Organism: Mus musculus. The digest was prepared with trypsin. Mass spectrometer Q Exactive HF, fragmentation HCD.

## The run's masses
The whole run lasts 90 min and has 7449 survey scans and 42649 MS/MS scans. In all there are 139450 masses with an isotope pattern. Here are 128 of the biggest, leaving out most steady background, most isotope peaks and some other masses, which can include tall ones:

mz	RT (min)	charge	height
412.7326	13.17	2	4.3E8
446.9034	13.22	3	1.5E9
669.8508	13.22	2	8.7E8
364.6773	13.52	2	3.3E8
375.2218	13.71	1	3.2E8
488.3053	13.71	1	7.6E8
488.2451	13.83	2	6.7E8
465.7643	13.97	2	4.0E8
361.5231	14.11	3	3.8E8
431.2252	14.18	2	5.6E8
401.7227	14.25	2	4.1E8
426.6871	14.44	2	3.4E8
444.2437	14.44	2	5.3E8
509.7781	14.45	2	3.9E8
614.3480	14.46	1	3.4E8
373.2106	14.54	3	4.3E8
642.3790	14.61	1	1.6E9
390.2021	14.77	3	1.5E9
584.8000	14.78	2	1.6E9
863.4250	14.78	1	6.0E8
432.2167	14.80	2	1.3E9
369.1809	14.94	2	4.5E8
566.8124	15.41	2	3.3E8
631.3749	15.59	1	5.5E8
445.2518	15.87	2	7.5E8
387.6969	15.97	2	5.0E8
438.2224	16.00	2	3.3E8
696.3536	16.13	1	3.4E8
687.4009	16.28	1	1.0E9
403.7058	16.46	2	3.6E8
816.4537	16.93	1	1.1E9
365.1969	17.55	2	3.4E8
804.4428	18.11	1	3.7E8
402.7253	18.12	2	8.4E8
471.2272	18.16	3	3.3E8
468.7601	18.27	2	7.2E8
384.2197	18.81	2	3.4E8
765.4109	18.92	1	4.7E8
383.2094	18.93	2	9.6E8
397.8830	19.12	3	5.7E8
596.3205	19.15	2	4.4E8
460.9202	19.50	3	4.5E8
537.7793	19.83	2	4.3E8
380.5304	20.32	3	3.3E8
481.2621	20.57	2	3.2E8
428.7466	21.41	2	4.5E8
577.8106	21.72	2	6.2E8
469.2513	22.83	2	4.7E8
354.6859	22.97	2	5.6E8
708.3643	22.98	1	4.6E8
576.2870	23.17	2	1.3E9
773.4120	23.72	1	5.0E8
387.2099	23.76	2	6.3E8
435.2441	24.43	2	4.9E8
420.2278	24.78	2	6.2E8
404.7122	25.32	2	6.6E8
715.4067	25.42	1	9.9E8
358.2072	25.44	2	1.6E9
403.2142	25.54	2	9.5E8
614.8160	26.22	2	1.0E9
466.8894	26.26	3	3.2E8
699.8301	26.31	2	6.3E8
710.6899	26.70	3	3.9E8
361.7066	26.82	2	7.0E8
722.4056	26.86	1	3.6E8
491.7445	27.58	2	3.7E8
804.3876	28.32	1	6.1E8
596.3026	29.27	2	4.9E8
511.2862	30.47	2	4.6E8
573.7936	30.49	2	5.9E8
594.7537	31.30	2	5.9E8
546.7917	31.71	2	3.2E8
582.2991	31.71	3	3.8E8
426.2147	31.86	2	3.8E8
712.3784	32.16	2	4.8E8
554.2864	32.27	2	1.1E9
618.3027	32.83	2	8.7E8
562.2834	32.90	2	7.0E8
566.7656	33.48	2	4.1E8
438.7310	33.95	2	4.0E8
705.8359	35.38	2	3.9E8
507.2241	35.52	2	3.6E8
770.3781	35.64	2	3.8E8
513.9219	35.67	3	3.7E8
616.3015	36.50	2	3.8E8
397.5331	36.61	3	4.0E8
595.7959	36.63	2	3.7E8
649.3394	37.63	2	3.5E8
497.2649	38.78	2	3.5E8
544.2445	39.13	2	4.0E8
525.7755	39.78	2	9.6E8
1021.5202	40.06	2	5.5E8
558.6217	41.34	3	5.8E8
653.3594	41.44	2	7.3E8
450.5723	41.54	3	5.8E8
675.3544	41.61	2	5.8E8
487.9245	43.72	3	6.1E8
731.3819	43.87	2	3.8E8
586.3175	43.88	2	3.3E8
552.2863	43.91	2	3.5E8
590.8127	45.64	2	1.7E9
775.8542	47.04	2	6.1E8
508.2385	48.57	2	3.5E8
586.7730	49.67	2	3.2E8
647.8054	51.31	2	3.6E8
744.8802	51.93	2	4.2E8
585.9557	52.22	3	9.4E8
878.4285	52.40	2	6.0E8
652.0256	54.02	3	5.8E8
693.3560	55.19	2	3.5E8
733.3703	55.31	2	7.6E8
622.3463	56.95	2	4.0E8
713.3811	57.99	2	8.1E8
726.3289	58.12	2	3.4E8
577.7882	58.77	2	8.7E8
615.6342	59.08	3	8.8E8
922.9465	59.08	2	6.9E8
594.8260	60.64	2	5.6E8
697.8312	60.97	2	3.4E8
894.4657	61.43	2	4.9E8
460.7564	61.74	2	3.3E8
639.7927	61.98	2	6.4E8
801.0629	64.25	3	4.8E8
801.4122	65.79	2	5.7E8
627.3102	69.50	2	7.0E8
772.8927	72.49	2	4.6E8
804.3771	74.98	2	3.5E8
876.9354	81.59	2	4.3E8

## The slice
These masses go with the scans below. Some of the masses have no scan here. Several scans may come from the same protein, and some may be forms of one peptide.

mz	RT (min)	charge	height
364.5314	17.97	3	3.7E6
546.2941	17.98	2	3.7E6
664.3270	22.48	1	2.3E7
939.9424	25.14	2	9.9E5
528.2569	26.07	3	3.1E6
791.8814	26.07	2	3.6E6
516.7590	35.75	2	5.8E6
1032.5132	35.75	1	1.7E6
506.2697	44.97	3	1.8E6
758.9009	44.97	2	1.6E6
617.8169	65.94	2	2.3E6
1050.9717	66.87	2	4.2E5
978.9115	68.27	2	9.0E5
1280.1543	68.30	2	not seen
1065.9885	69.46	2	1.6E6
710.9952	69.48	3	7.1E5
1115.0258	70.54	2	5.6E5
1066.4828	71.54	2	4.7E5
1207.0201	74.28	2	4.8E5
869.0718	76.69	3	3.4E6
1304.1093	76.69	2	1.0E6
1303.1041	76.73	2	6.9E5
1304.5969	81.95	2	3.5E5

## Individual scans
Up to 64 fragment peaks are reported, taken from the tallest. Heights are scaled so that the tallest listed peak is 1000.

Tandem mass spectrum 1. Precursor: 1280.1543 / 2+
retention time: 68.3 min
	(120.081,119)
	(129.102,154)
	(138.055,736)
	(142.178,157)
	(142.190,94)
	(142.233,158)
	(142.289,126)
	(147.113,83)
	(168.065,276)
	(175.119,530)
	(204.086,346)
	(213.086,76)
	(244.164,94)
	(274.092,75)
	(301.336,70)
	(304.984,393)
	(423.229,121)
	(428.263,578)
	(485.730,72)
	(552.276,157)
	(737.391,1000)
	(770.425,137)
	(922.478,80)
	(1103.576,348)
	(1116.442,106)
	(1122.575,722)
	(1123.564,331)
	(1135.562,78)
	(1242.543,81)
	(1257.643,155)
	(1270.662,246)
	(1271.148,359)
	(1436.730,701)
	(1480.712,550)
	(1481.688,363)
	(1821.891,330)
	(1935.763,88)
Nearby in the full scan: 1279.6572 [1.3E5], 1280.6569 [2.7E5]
Ranking: {"ATVRPPDQLELTDAELKEEFTR as its M+1 isotope": "90%"}
Ion assignments:
  120.081 immonium F
  175.119 y1
  213.086 PD internal
  244.164 a3
  423.229 y3
  428.263 b4
  552.276 y4
  737.391 b7
  1122.575 y9
  1135.562 y19-17^2+
  1270.662 prec-18^2+
  1271.148 prec-17^2+
  1436.730 b13
  1821.891 y15

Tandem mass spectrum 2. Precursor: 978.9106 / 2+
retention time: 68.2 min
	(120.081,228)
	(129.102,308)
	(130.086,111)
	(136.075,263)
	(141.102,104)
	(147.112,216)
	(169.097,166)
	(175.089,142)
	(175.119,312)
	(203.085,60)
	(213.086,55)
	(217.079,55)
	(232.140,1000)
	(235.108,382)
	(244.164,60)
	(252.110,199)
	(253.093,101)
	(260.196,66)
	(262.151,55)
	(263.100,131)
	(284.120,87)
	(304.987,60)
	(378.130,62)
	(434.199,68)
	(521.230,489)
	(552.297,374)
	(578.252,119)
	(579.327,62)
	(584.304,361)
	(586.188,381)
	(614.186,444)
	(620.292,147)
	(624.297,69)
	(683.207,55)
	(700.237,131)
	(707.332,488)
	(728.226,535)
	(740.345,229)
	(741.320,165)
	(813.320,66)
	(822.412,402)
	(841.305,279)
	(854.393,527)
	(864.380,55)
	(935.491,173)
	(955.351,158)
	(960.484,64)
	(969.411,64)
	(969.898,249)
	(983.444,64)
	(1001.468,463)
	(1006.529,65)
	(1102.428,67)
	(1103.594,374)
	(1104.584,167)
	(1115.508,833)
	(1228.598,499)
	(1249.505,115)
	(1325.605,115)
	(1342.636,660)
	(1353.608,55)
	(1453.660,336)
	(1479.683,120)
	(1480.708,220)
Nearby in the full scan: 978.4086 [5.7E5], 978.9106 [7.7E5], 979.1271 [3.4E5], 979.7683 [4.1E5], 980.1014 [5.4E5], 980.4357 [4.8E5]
Ranking: {"DDMDHNLNFFSVSSDGR as its M+1 isotope": "99%"}
Ion assignments:
  120.081 immonium F
  175.119 y1
  232.140 y2
  235.108 FS internal
  252.110 HN internal
  253.093 DH internal
  434.199 y4
  521.230 y5
  586.188 a5
  614.186 b5
  620.292 y6
  700.237 a6
  707.332 y7
  728.226 b6
  740.345 y13^2+
  813.320 a7
  841.305 b7
  854.393 y8
  955.351 b8
  969.411 prec-18^2+
  969.898 prec-17^2+
  983.444 y9-18
  1001.468 y9
  1102.428 b9
  1115.508 y10
  1228.598 y11
  1249.505 b10
  1325.605 y12-17
  1342.636 y12
  1479.683 y13

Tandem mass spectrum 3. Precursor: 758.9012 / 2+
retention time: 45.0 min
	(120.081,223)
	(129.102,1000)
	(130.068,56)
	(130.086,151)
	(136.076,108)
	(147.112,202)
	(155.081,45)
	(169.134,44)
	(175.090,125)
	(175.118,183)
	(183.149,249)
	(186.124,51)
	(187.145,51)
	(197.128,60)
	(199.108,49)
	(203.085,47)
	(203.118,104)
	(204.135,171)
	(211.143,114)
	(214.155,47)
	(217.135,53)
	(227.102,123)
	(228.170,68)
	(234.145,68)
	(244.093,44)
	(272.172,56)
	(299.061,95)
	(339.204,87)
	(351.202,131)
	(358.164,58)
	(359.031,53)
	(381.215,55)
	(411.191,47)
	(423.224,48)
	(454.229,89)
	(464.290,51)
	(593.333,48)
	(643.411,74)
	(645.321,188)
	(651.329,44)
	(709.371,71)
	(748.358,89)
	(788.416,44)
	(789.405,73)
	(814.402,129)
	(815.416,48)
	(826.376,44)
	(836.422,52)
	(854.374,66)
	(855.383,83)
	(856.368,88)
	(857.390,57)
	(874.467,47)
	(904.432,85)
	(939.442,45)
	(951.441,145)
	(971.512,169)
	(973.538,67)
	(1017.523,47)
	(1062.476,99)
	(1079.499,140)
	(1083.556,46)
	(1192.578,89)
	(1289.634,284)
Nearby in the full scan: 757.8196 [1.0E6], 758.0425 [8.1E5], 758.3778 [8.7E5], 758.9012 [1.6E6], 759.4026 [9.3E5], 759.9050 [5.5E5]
Ranking: {"VKPLQDQN[+0.9840]ELFGK": "95%"}
Ion assignments:
  120.081 immonium F
  129.102 y1-18
  130.086 y1-17
  147.112 y1
  186.124 y2-18
  204.135 y2
  211.143 b2-17
  228.170 b2
  339.204 PLQ internal
  351.202 y3
  454.229 b8-17^2+
  464.290 y4
  593.333 y5
  645.321 y11^2+
  709.371 y12^2+
  836.422 y7
  951.441 y8
  1062.476 y9-17
  1079.499 y9
  1192.578 y10
  1289.634 y11

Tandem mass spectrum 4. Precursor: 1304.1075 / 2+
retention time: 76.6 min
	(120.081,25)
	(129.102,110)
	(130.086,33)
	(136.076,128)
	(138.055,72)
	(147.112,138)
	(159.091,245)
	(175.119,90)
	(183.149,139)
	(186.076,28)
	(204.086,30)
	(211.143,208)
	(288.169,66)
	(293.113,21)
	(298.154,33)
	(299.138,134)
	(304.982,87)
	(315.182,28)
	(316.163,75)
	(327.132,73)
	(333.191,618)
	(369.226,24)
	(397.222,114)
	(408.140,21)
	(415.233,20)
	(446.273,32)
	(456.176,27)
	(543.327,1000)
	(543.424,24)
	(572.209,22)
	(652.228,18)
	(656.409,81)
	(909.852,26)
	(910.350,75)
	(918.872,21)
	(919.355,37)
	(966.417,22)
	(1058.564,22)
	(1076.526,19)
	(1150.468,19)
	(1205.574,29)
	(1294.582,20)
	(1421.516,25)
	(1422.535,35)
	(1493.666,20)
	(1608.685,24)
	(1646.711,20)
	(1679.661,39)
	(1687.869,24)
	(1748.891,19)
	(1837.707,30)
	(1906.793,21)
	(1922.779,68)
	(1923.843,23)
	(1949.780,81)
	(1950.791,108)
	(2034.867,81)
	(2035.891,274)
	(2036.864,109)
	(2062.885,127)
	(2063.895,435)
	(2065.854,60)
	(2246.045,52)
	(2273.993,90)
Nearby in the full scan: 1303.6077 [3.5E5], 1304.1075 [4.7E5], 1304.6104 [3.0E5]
Ranking: {"YYEDTADEYRDQEGTLLPLWK as its M+2 isotope": "60%", "YYEDTADEYRDQ[+0.9840]EGTLLPLWK as its M+1 isotope": "25%"}
Deamidation and a 13C precursor both add about 1 Da.
Ion assignments (best match):
  129.102 y1-18
  130.086 y1-17
  136.076 immonium Y
  147.112 y1
  159.091 immonium W
  183.149 LP-28 internal
  211.143 LP internal
  293.113 YE internal
  299.138 a2
  315.182 y2-18
  316.163 y2-17
  327.132 b2
  333.191 y2
  397.222 PLW internal
  408.140 YED internal
  446.273 y3
  456.176 b3
  543.327 y4
  656.409 y5
  909.852 b15-18^2+
  910.350 b15-17^2+
  918.872 b15^2+
  1294.582 prec-17^2+
  1949.780 b16
  1950.791 b16 13C
  2062.885 b17
  2063.895 b17 13C

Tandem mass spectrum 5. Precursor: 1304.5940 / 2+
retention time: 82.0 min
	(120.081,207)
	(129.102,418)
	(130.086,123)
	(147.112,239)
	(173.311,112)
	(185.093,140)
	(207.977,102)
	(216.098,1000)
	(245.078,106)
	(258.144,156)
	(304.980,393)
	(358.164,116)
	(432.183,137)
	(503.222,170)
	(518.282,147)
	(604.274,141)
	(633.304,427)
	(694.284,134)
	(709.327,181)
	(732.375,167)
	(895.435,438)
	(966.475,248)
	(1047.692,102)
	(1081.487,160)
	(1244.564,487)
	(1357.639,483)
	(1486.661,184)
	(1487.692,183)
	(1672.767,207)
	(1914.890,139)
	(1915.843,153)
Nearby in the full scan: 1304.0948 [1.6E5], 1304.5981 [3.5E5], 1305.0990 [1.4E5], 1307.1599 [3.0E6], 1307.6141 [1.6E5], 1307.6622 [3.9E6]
Ranking: {"TNFSATANQWEIYDAYVDELEK as its M+1 isotope": "98%"}
Ion assignments:
  120.081 immonium F
  129.102 y1-18
  130.086 y1-17
  147.112 y1
  216.098 b2
  245.078 DE internal
  258.144 y2-18
  432.183 b4-18
  503.222 b5-18
  518.282 y4
  604.274 b6-18
  633.304 y5
  732.375 y6
  895.435 y7
  966.475 y8
  1081.487 y9
  1244.564 y10
  1357.639 y11
  1672.767 y13
  1914.890 y15

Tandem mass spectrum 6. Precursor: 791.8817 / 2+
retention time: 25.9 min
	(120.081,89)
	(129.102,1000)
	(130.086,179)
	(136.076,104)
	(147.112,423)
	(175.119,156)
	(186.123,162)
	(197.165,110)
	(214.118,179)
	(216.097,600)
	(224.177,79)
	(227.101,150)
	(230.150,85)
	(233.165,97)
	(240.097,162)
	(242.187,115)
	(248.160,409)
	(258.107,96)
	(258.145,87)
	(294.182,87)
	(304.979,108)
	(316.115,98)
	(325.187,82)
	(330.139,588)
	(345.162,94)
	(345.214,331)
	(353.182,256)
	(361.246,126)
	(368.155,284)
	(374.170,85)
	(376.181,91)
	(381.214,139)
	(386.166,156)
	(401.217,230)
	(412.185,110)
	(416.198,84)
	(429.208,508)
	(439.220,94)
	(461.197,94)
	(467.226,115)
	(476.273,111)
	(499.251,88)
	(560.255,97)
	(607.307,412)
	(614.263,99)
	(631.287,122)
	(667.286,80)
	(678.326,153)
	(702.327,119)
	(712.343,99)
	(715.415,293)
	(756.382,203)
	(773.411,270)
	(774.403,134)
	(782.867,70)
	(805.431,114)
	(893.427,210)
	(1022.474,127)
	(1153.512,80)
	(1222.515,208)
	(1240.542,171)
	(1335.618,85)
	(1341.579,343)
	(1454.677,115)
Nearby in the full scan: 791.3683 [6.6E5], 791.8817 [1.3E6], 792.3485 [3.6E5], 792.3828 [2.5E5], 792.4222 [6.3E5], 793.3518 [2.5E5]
Ranking: {"KLTSMESQSDDITK": "99%"}
Ion assignments:
  129.102 y1-18
  130.086 y1-17
  147.112 y1
  224.177 b2-18
  230.150 y2-18
  242.187 b2
  248.160 y2
  361.246 y3
  476.273 y4
  678.326 y6
  782.867 prec-18^2+
  893.427 y8
  1022.474 y9
  1153.512 y10
  1222.515 b11
  1240.542 y11
  1335.618 b12
  1341.579 y12
  1454.677 y13

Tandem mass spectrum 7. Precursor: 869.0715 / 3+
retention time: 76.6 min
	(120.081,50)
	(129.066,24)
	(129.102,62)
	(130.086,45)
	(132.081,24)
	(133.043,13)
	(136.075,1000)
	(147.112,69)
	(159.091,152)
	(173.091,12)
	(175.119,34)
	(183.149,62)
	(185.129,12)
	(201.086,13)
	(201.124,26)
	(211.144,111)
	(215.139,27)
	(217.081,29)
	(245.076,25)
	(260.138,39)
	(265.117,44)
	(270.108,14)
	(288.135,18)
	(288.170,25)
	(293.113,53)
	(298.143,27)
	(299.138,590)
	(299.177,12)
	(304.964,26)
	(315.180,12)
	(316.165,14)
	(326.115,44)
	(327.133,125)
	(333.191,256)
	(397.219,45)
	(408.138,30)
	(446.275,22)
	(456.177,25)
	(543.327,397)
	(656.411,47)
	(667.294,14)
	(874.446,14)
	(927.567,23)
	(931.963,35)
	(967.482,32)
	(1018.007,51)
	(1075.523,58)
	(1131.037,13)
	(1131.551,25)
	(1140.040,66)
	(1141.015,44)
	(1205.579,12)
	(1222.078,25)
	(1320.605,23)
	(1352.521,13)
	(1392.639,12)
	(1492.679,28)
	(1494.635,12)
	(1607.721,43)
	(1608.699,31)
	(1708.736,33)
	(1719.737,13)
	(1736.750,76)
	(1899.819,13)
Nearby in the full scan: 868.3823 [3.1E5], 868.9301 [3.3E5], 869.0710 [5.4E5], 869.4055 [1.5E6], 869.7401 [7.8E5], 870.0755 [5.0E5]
Ranking: {"YYEDTADEYRDQEGTLLPLWK": "99%"}
Ion assignments:
  129.102 y1-18
  130.086 y1-17
  136.075 immonium Y
  147.112 y1
  159.091 immonium W
  173.091 TA internal
  183.149 LP-28 internal
  211.144 LP internal
  215.139 TL internal
  217.081 DT internal
  245.076 ED internal
  265.117 YE-28 internal
  293.113 YE internal
  299.138 a2
  315.180 y2-18
  316.165 y2-17
  327.133 b2
  333.191 y2
  397.219 PLW internal
  408.138 YED internal
  446.275 y3
  456.177 b3
  543.327 y4
  656.411 y5
  874.446 y14^2+
  927.567 y8
  931.963 y15^2+
  967.482 y16^2+
  1018.007 y17^2+
  1075.523 y18^2+
  1131.037 y19-18^2+
  1140.040 y19^2+

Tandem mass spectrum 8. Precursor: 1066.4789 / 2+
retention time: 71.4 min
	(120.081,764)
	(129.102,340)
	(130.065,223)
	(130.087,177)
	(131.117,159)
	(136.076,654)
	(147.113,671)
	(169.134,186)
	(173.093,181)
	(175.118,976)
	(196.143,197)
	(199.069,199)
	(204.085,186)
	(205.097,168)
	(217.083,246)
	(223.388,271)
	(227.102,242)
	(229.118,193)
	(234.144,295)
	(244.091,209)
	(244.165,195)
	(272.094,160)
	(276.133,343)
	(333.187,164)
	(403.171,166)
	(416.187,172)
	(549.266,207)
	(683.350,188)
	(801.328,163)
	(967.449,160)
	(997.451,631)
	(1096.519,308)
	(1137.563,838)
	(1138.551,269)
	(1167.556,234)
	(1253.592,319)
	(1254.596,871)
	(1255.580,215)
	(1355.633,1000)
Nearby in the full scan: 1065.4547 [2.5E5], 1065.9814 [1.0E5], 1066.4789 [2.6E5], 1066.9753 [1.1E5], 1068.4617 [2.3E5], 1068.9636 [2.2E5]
Ranking: {"ESASSSEVTSAVYN[+0.9840]AVSEGTR": "80%", "something unlisted": "20%"}
Ion assignments:
  136.076 immonium Y
  175.118 y1
  199.069 b2-18
  217.083 b2
  229.118 EV internal
  333.187 y3
  549.266 y5
  997.451 y9
  1096.519 y10
  1167.556 y11
  1254.596 y12
  1355.633 y13

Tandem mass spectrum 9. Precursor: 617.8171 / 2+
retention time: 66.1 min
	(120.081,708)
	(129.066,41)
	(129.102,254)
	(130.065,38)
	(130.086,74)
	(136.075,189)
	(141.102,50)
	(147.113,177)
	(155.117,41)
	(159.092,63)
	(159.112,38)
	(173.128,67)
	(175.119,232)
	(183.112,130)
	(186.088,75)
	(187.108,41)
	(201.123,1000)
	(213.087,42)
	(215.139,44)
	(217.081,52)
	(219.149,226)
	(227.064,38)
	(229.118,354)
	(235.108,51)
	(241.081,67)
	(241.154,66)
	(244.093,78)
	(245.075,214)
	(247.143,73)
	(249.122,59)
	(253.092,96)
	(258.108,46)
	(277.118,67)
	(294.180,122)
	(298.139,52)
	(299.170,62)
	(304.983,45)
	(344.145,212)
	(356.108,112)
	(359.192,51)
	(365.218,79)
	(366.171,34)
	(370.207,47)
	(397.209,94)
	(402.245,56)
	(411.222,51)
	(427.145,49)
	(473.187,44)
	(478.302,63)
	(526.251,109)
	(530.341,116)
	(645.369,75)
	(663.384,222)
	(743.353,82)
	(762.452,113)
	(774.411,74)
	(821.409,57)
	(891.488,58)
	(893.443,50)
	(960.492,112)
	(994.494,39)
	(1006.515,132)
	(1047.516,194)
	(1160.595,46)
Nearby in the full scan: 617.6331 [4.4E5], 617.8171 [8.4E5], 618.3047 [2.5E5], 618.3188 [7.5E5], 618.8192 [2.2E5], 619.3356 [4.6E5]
Ranking: {"DLDEVGQLAFK": "99%"}
Ion assignments:
  120.081 immonium F
  129.102 y1-18
  130.086 y1-17
  147.113 y1
  186.088 GQ internal
  201.123 a2
  217.081 DE-28 internal
  227.064 DE-18 internal
  229.118 b2
  245.075 DE internal
  294.180 y2
  299.170 GQL internal
  344.145 b3
  365.218 y3
  370.207 GQLA internal
  473.187 b4
  478.302 y4
  663.384 y6
  762.452 y7
  891.488 y8
  1006.515 y9

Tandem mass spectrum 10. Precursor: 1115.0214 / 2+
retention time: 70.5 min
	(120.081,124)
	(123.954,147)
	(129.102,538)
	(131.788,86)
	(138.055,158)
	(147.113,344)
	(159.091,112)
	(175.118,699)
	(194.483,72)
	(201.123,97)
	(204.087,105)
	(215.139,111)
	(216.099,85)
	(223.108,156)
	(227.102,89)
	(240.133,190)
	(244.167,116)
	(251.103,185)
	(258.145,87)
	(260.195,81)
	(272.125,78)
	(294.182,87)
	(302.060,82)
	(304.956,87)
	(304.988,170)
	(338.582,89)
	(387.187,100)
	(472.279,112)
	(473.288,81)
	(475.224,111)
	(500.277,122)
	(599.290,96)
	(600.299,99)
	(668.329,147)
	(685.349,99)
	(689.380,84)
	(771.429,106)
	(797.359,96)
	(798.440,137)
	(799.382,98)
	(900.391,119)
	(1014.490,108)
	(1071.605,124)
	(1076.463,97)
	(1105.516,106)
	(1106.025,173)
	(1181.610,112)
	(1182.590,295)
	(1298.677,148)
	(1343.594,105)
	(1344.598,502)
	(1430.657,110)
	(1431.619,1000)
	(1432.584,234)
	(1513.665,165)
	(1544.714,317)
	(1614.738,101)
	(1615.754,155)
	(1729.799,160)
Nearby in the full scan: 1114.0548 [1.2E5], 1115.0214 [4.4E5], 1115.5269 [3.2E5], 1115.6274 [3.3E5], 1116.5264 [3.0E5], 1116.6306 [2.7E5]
Ranking: {"KEELNAISGPN[+0.9840]EFAEFYNR": "50%", "KEELNAISGPNEFAEFYN[+0.9840]R": "30%", "something unlisted": "20%"}
Localization is not certain.
Ion assignments (best match):
  120.081 immonium F
  175.118 y1
  201.123 IS internal
  240.133 b2-18
  258.145 b2
  387.187 b3
  472.279 a4
  500.277 b4
  599.290 y4
  668.329 b6-17
  685.349 b6
  798.440 b7
  799.382 y6
  1106.025 prec-18^2+
  1344.598 y11
  1430.657 b13
  1431.619 y12
  1544.714 y13
  1615.754 y14
  1729.799 y15

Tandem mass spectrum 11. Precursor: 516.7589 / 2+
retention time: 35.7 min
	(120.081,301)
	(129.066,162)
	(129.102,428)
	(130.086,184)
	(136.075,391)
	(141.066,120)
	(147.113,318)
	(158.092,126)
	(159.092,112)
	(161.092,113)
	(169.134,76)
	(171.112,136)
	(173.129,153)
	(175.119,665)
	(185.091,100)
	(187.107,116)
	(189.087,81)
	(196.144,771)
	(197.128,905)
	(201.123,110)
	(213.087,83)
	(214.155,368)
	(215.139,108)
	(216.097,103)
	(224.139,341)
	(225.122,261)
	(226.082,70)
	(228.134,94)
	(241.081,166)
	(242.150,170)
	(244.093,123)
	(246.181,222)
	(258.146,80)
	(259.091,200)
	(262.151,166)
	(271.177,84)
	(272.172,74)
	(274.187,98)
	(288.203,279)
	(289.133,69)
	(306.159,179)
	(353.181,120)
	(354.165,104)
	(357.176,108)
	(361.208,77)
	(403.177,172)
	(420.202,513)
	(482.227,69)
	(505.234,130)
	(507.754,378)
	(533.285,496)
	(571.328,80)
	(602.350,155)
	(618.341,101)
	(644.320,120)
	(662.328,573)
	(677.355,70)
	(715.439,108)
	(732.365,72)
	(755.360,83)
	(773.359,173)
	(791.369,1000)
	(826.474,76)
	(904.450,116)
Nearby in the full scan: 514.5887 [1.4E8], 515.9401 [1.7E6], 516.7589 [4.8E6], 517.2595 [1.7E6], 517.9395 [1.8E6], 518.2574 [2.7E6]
Ranking: {"QLEEINMR": "99%"}
Ion assignments:
  158.092 y1-17
  175.119 y1
  214.155 a2
  224.139 b2-18
  225.122 b2-17
  228.134 IN internal
  241.081 EE-18 internal
  242.150 b2
  259.091 EE internal
  289.133 y2-17
  306.159 y2
  353.181 b3-18
  354.165 b3-17
  357.176 EIN internal
  403.177 y3-17
  420.202 y3
  482.227 b4-18
  507.754 prec-18^2+
  533.285 y4
  644.320 y5-18
  662.328 y5
  773.359 y6-18
  791.369 y6
  904.450 y7

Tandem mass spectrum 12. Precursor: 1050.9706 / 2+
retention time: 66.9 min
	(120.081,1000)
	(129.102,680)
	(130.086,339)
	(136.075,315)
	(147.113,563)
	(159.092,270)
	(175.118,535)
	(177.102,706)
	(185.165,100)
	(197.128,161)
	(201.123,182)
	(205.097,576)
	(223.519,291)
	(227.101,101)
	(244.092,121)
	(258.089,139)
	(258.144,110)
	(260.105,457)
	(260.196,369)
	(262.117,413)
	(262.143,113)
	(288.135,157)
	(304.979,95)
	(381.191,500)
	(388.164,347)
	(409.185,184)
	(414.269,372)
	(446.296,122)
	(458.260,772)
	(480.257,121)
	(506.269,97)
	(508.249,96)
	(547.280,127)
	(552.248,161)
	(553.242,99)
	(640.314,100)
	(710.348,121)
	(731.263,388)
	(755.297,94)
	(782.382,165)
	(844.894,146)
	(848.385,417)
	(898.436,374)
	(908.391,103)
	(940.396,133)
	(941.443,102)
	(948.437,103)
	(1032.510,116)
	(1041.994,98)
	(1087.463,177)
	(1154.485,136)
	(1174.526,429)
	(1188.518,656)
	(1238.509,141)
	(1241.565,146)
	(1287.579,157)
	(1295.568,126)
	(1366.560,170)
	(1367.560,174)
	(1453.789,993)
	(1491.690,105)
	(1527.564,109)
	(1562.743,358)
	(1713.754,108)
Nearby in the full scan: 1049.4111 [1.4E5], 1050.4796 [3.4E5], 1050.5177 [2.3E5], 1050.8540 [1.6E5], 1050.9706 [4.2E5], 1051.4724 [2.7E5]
Ranking: {"MQQLNNMDEVC[+57.0215]YESVLK": "90%"}
Ion assignments:
  129.102 y1-18
  130.086 y1-17
  136.075 immonium Y
  147.113 y1
  260.105 b2
  260.196 y2
  388.164 b3
  446.296 y4
  848.385 y14-18^2+
  898.436 y7
  1241.565 y10

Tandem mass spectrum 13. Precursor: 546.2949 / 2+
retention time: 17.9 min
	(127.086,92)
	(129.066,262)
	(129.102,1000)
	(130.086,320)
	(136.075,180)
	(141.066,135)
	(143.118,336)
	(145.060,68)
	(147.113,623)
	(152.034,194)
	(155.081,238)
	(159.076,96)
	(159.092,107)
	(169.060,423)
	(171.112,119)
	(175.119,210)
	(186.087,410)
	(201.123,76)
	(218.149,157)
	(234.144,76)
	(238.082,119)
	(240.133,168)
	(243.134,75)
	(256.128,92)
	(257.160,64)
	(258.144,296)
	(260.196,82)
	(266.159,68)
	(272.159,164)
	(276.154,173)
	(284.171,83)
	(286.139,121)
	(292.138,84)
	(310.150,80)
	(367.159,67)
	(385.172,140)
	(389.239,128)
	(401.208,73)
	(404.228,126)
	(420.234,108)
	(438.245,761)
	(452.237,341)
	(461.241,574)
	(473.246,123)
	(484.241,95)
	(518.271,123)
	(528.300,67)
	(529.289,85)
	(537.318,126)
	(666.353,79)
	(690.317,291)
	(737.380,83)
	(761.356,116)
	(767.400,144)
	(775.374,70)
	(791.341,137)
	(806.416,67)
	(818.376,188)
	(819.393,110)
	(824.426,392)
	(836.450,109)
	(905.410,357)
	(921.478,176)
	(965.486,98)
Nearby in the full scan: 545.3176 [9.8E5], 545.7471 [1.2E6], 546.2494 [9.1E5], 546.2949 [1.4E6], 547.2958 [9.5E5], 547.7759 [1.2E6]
Ranking: {"AVPGTEVPGHK": "99%"}
Ion assignments:
  129.102 y1-18
  130.086 y1-17
  143.118 a2
  147.113 y1
  171.112 b2
  256.128 PGT internal
  266.159 y2-18
  284.171 y2
  292.138 PGH internal
  385.172 PGTE internal
  420.234 y4-18
  438.245 y4
  452.237 y9-18^2+
  461.241 y9^2+
  473.246 b10^2+
  484.241 PGTEV internal
  537.318 y5
  666.353 y6
  767.400 y7
  806.416 y8-18
  824.426 y8
  921.478 y9

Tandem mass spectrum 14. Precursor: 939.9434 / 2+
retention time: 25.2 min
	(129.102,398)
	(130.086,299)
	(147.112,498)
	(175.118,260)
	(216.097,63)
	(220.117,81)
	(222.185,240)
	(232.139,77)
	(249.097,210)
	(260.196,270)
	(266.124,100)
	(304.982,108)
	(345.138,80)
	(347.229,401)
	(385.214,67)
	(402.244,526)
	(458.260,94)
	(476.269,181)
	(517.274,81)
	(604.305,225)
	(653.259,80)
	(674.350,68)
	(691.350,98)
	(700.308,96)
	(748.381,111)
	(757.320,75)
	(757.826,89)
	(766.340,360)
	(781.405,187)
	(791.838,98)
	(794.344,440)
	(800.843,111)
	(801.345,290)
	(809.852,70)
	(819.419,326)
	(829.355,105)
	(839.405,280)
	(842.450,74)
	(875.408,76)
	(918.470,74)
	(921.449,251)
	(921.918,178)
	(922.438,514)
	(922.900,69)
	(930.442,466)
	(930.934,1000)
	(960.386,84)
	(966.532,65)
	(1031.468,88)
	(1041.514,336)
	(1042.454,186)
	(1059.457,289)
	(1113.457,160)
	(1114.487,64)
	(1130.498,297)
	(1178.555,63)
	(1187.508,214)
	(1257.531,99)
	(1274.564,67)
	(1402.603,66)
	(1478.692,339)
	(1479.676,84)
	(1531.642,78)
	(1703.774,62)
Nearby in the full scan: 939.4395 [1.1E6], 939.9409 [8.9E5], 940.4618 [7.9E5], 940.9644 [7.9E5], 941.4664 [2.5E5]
Ranking: {"QHYRDEMVAGSQESIK as its M+1 isotope": "99%"}
Ion assignments:
  129.102 y1-18
  130.086 y1-17
  147.112 y1
  216.097 SQ internal
  249.097 b2-17
  260.196 y2
  266.124 b2
  345.138 SQE internal
  347.229 y3
  458.260 y4-18
  476.269 y4
  691.350 y6
  700.308 b5
  748.381 y7
  757.320 b13-18^2+
  757.826 b13-17^2+
  766.340 b13^2+
  800.843 b14-18^2+
  801.345 b14-17^2+
  809.852 b14^2+
  819.419 y8
  829.355 b6
  875.408 y15^2+
  930.442 prec-18^2+
  930.934 prec-17^2+
  960.386 b7
  1031.468 a8
  1042.454 b8-17
  1059.457 b8
  1113.457 b9-17
  1130.498 b9
  1178.555 y11
  1187.508 b10
  1257.531 b11-17
  1274.564 b11
  1402.603 b12
  1531.642 b13

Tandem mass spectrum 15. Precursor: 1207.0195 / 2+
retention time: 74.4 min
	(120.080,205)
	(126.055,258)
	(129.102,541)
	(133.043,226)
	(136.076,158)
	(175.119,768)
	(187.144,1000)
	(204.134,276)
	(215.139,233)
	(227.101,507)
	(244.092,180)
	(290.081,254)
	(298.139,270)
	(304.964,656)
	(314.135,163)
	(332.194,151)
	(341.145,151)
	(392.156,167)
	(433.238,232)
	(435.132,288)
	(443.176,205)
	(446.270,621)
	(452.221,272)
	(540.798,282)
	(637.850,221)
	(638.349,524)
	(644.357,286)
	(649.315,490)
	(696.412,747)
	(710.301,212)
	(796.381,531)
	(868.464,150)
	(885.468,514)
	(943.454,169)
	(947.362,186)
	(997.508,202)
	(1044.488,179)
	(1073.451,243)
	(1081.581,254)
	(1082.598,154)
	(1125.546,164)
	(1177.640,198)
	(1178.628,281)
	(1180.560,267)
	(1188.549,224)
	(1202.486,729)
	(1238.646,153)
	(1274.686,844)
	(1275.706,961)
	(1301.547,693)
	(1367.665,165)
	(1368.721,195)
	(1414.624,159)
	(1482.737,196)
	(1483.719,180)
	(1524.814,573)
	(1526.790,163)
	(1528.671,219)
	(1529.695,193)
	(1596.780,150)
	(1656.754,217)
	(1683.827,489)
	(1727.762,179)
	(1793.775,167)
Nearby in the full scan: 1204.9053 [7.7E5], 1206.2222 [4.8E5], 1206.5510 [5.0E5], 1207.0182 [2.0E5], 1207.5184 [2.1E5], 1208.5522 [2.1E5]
Ranking: {"ENPSEEAQNLVEFTDEEGYGR": "99%"}
Ion assignments:
  120.080 immonium F
  136.076 immonium Y
  175.119 y1
  244.092 b2
  314.135 PSE internal
  341.145 b3
  443.176 PSEE internal
  452.221 y4
  710.301 y6
  1073.451 y9
  1202.486 y10
  1301.547 y11
  1414.624 y12
  1528.671 y13
  1656.754 y14
  1727.762 y15

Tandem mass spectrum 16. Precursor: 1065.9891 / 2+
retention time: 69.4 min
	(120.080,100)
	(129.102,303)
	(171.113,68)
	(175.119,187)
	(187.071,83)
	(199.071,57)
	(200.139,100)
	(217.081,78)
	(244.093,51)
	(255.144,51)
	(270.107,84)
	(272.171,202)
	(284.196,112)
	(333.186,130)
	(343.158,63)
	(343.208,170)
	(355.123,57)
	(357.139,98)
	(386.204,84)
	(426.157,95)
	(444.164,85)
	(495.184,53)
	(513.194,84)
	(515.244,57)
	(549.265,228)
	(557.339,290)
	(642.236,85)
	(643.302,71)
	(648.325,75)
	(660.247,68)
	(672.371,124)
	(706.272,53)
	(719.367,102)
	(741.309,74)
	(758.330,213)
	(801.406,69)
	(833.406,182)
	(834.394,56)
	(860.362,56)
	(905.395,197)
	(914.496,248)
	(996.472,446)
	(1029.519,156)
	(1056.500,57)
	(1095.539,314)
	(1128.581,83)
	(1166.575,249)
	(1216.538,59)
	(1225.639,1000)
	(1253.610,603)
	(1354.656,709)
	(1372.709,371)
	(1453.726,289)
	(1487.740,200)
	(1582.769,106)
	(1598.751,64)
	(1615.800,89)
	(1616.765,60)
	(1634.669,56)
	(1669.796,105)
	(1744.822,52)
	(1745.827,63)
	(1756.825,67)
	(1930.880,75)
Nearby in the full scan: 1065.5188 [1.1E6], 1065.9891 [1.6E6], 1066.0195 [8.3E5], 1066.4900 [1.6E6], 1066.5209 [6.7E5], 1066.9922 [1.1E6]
Ranking: {"ESASSSEVTSAVYNAVSEGTR": "99%"}
Ion assignments:
  171.113 AV internal
  175.119 y1
  187.071 EG internal
  199.071 b2-18
  217.081 b2
  270.107 b3-18
  333.186 y3
  357.139 b4-18
  549.265 y5
  648.325 y6
  660.247 b7-18
  719.367 y7
  833.406 y8
  860.362 b9-18
  996.472 y9
  1095.539 y10
  1166.575 y11
  1253.610 y12
  1354.656 y13
  1453.726 y14
  1582.769 y15
  1669.796 y16
  1756.825 y17

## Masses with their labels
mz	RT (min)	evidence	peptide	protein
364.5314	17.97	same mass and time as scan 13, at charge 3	AVPGTEVPGHK	Nol8
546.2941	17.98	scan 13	AVPGTEVPGHK	Nol8
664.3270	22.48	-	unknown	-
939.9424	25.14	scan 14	QHYRDEMVAGSQESIK as its M+1 isotope	Dnai1
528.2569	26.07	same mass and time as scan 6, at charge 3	KLTSMESQSDDITK	Dnai1
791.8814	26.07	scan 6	KLTSMESQSDDITK	Dnai1
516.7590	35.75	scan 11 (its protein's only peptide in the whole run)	QLEEINMR	Amn1 (rests on one peptide)
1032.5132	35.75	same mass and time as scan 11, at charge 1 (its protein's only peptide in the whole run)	QLEEINMR	Amn1 (rests on one peptide)
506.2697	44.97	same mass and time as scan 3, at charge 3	VKPLQDQN[+0.9840]ELFGK	Sf3a3
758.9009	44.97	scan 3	VKPLQDQN[+0.9840]ELFGK	Sf3a3
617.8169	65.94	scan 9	DLDEVGQLAFK	Ascc3
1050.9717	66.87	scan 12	MQQLNNMDEVC[+57.0215]YESVLK	Ascc3
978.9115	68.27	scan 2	DDMDHNLNFFSVSSDGR as its M+1 isotope	Dnai1
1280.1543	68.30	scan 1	ATVRPPDQLELTDAELKEEFTR as its M+1 isotope	Dnai1
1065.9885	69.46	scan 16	ESASSSEVTSAVYNAVSEGTR	Slc39a6
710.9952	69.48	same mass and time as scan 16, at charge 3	ESASSSEVTSAVYNAVSEGTR	Slc39a6
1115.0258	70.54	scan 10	KEELNAISGPN[+0.9840]EFAEFYNR (uncertain)	Sf3a3, if the peptide is right
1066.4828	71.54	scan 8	ESASSSEVTSAVYN[+0.9840]AVSEGTR (uncertain)	Slc39a6, if the peptide is right
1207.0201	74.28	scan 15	ENPSEEAQNLVEFTDEEGYGR	Sf3a3
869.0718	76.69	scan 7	YYEDTADEYRDQEGTLLPLWK	Dnai1
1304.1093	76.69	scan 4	YYEDTADEYRDQEGTLLPLWK as its M+2 isotope (uncertain)	Dnai1
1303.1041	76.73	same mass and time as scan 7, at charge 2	YYEDTADEYRDQEGTLLPLWK	Dnai1
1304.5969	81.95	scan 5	TNFSATANQWEIYDAYVDELEK as its M+1 isotope	Dnai1

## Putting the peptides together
- Scans 1, 2, 4, 5, 6, 7 and 14: 6 peptides of Dynein axonemal intermediate chain 1 (Dnai1, Q8C0M8). These scans cover residues 40-61, 114-129, 220-241, 266-279, 305-325 and 444-460 of its 701 residues.
- Scans 3 and 15: 2 peptides of Splicing factor 3A subunit 3 (Sf3a3, Q9D554). These scans cover residues 118-138 and 200-212 of its 501 residues. Scan 10 may belong here too.
- Scans 9 and 12: 2 peptides of Activating signal cointegrator 1 complex subunit 3 (Ascc3, E9PZJ8). These scans cover residues 463-473 and 695-711 of its 2198 residues.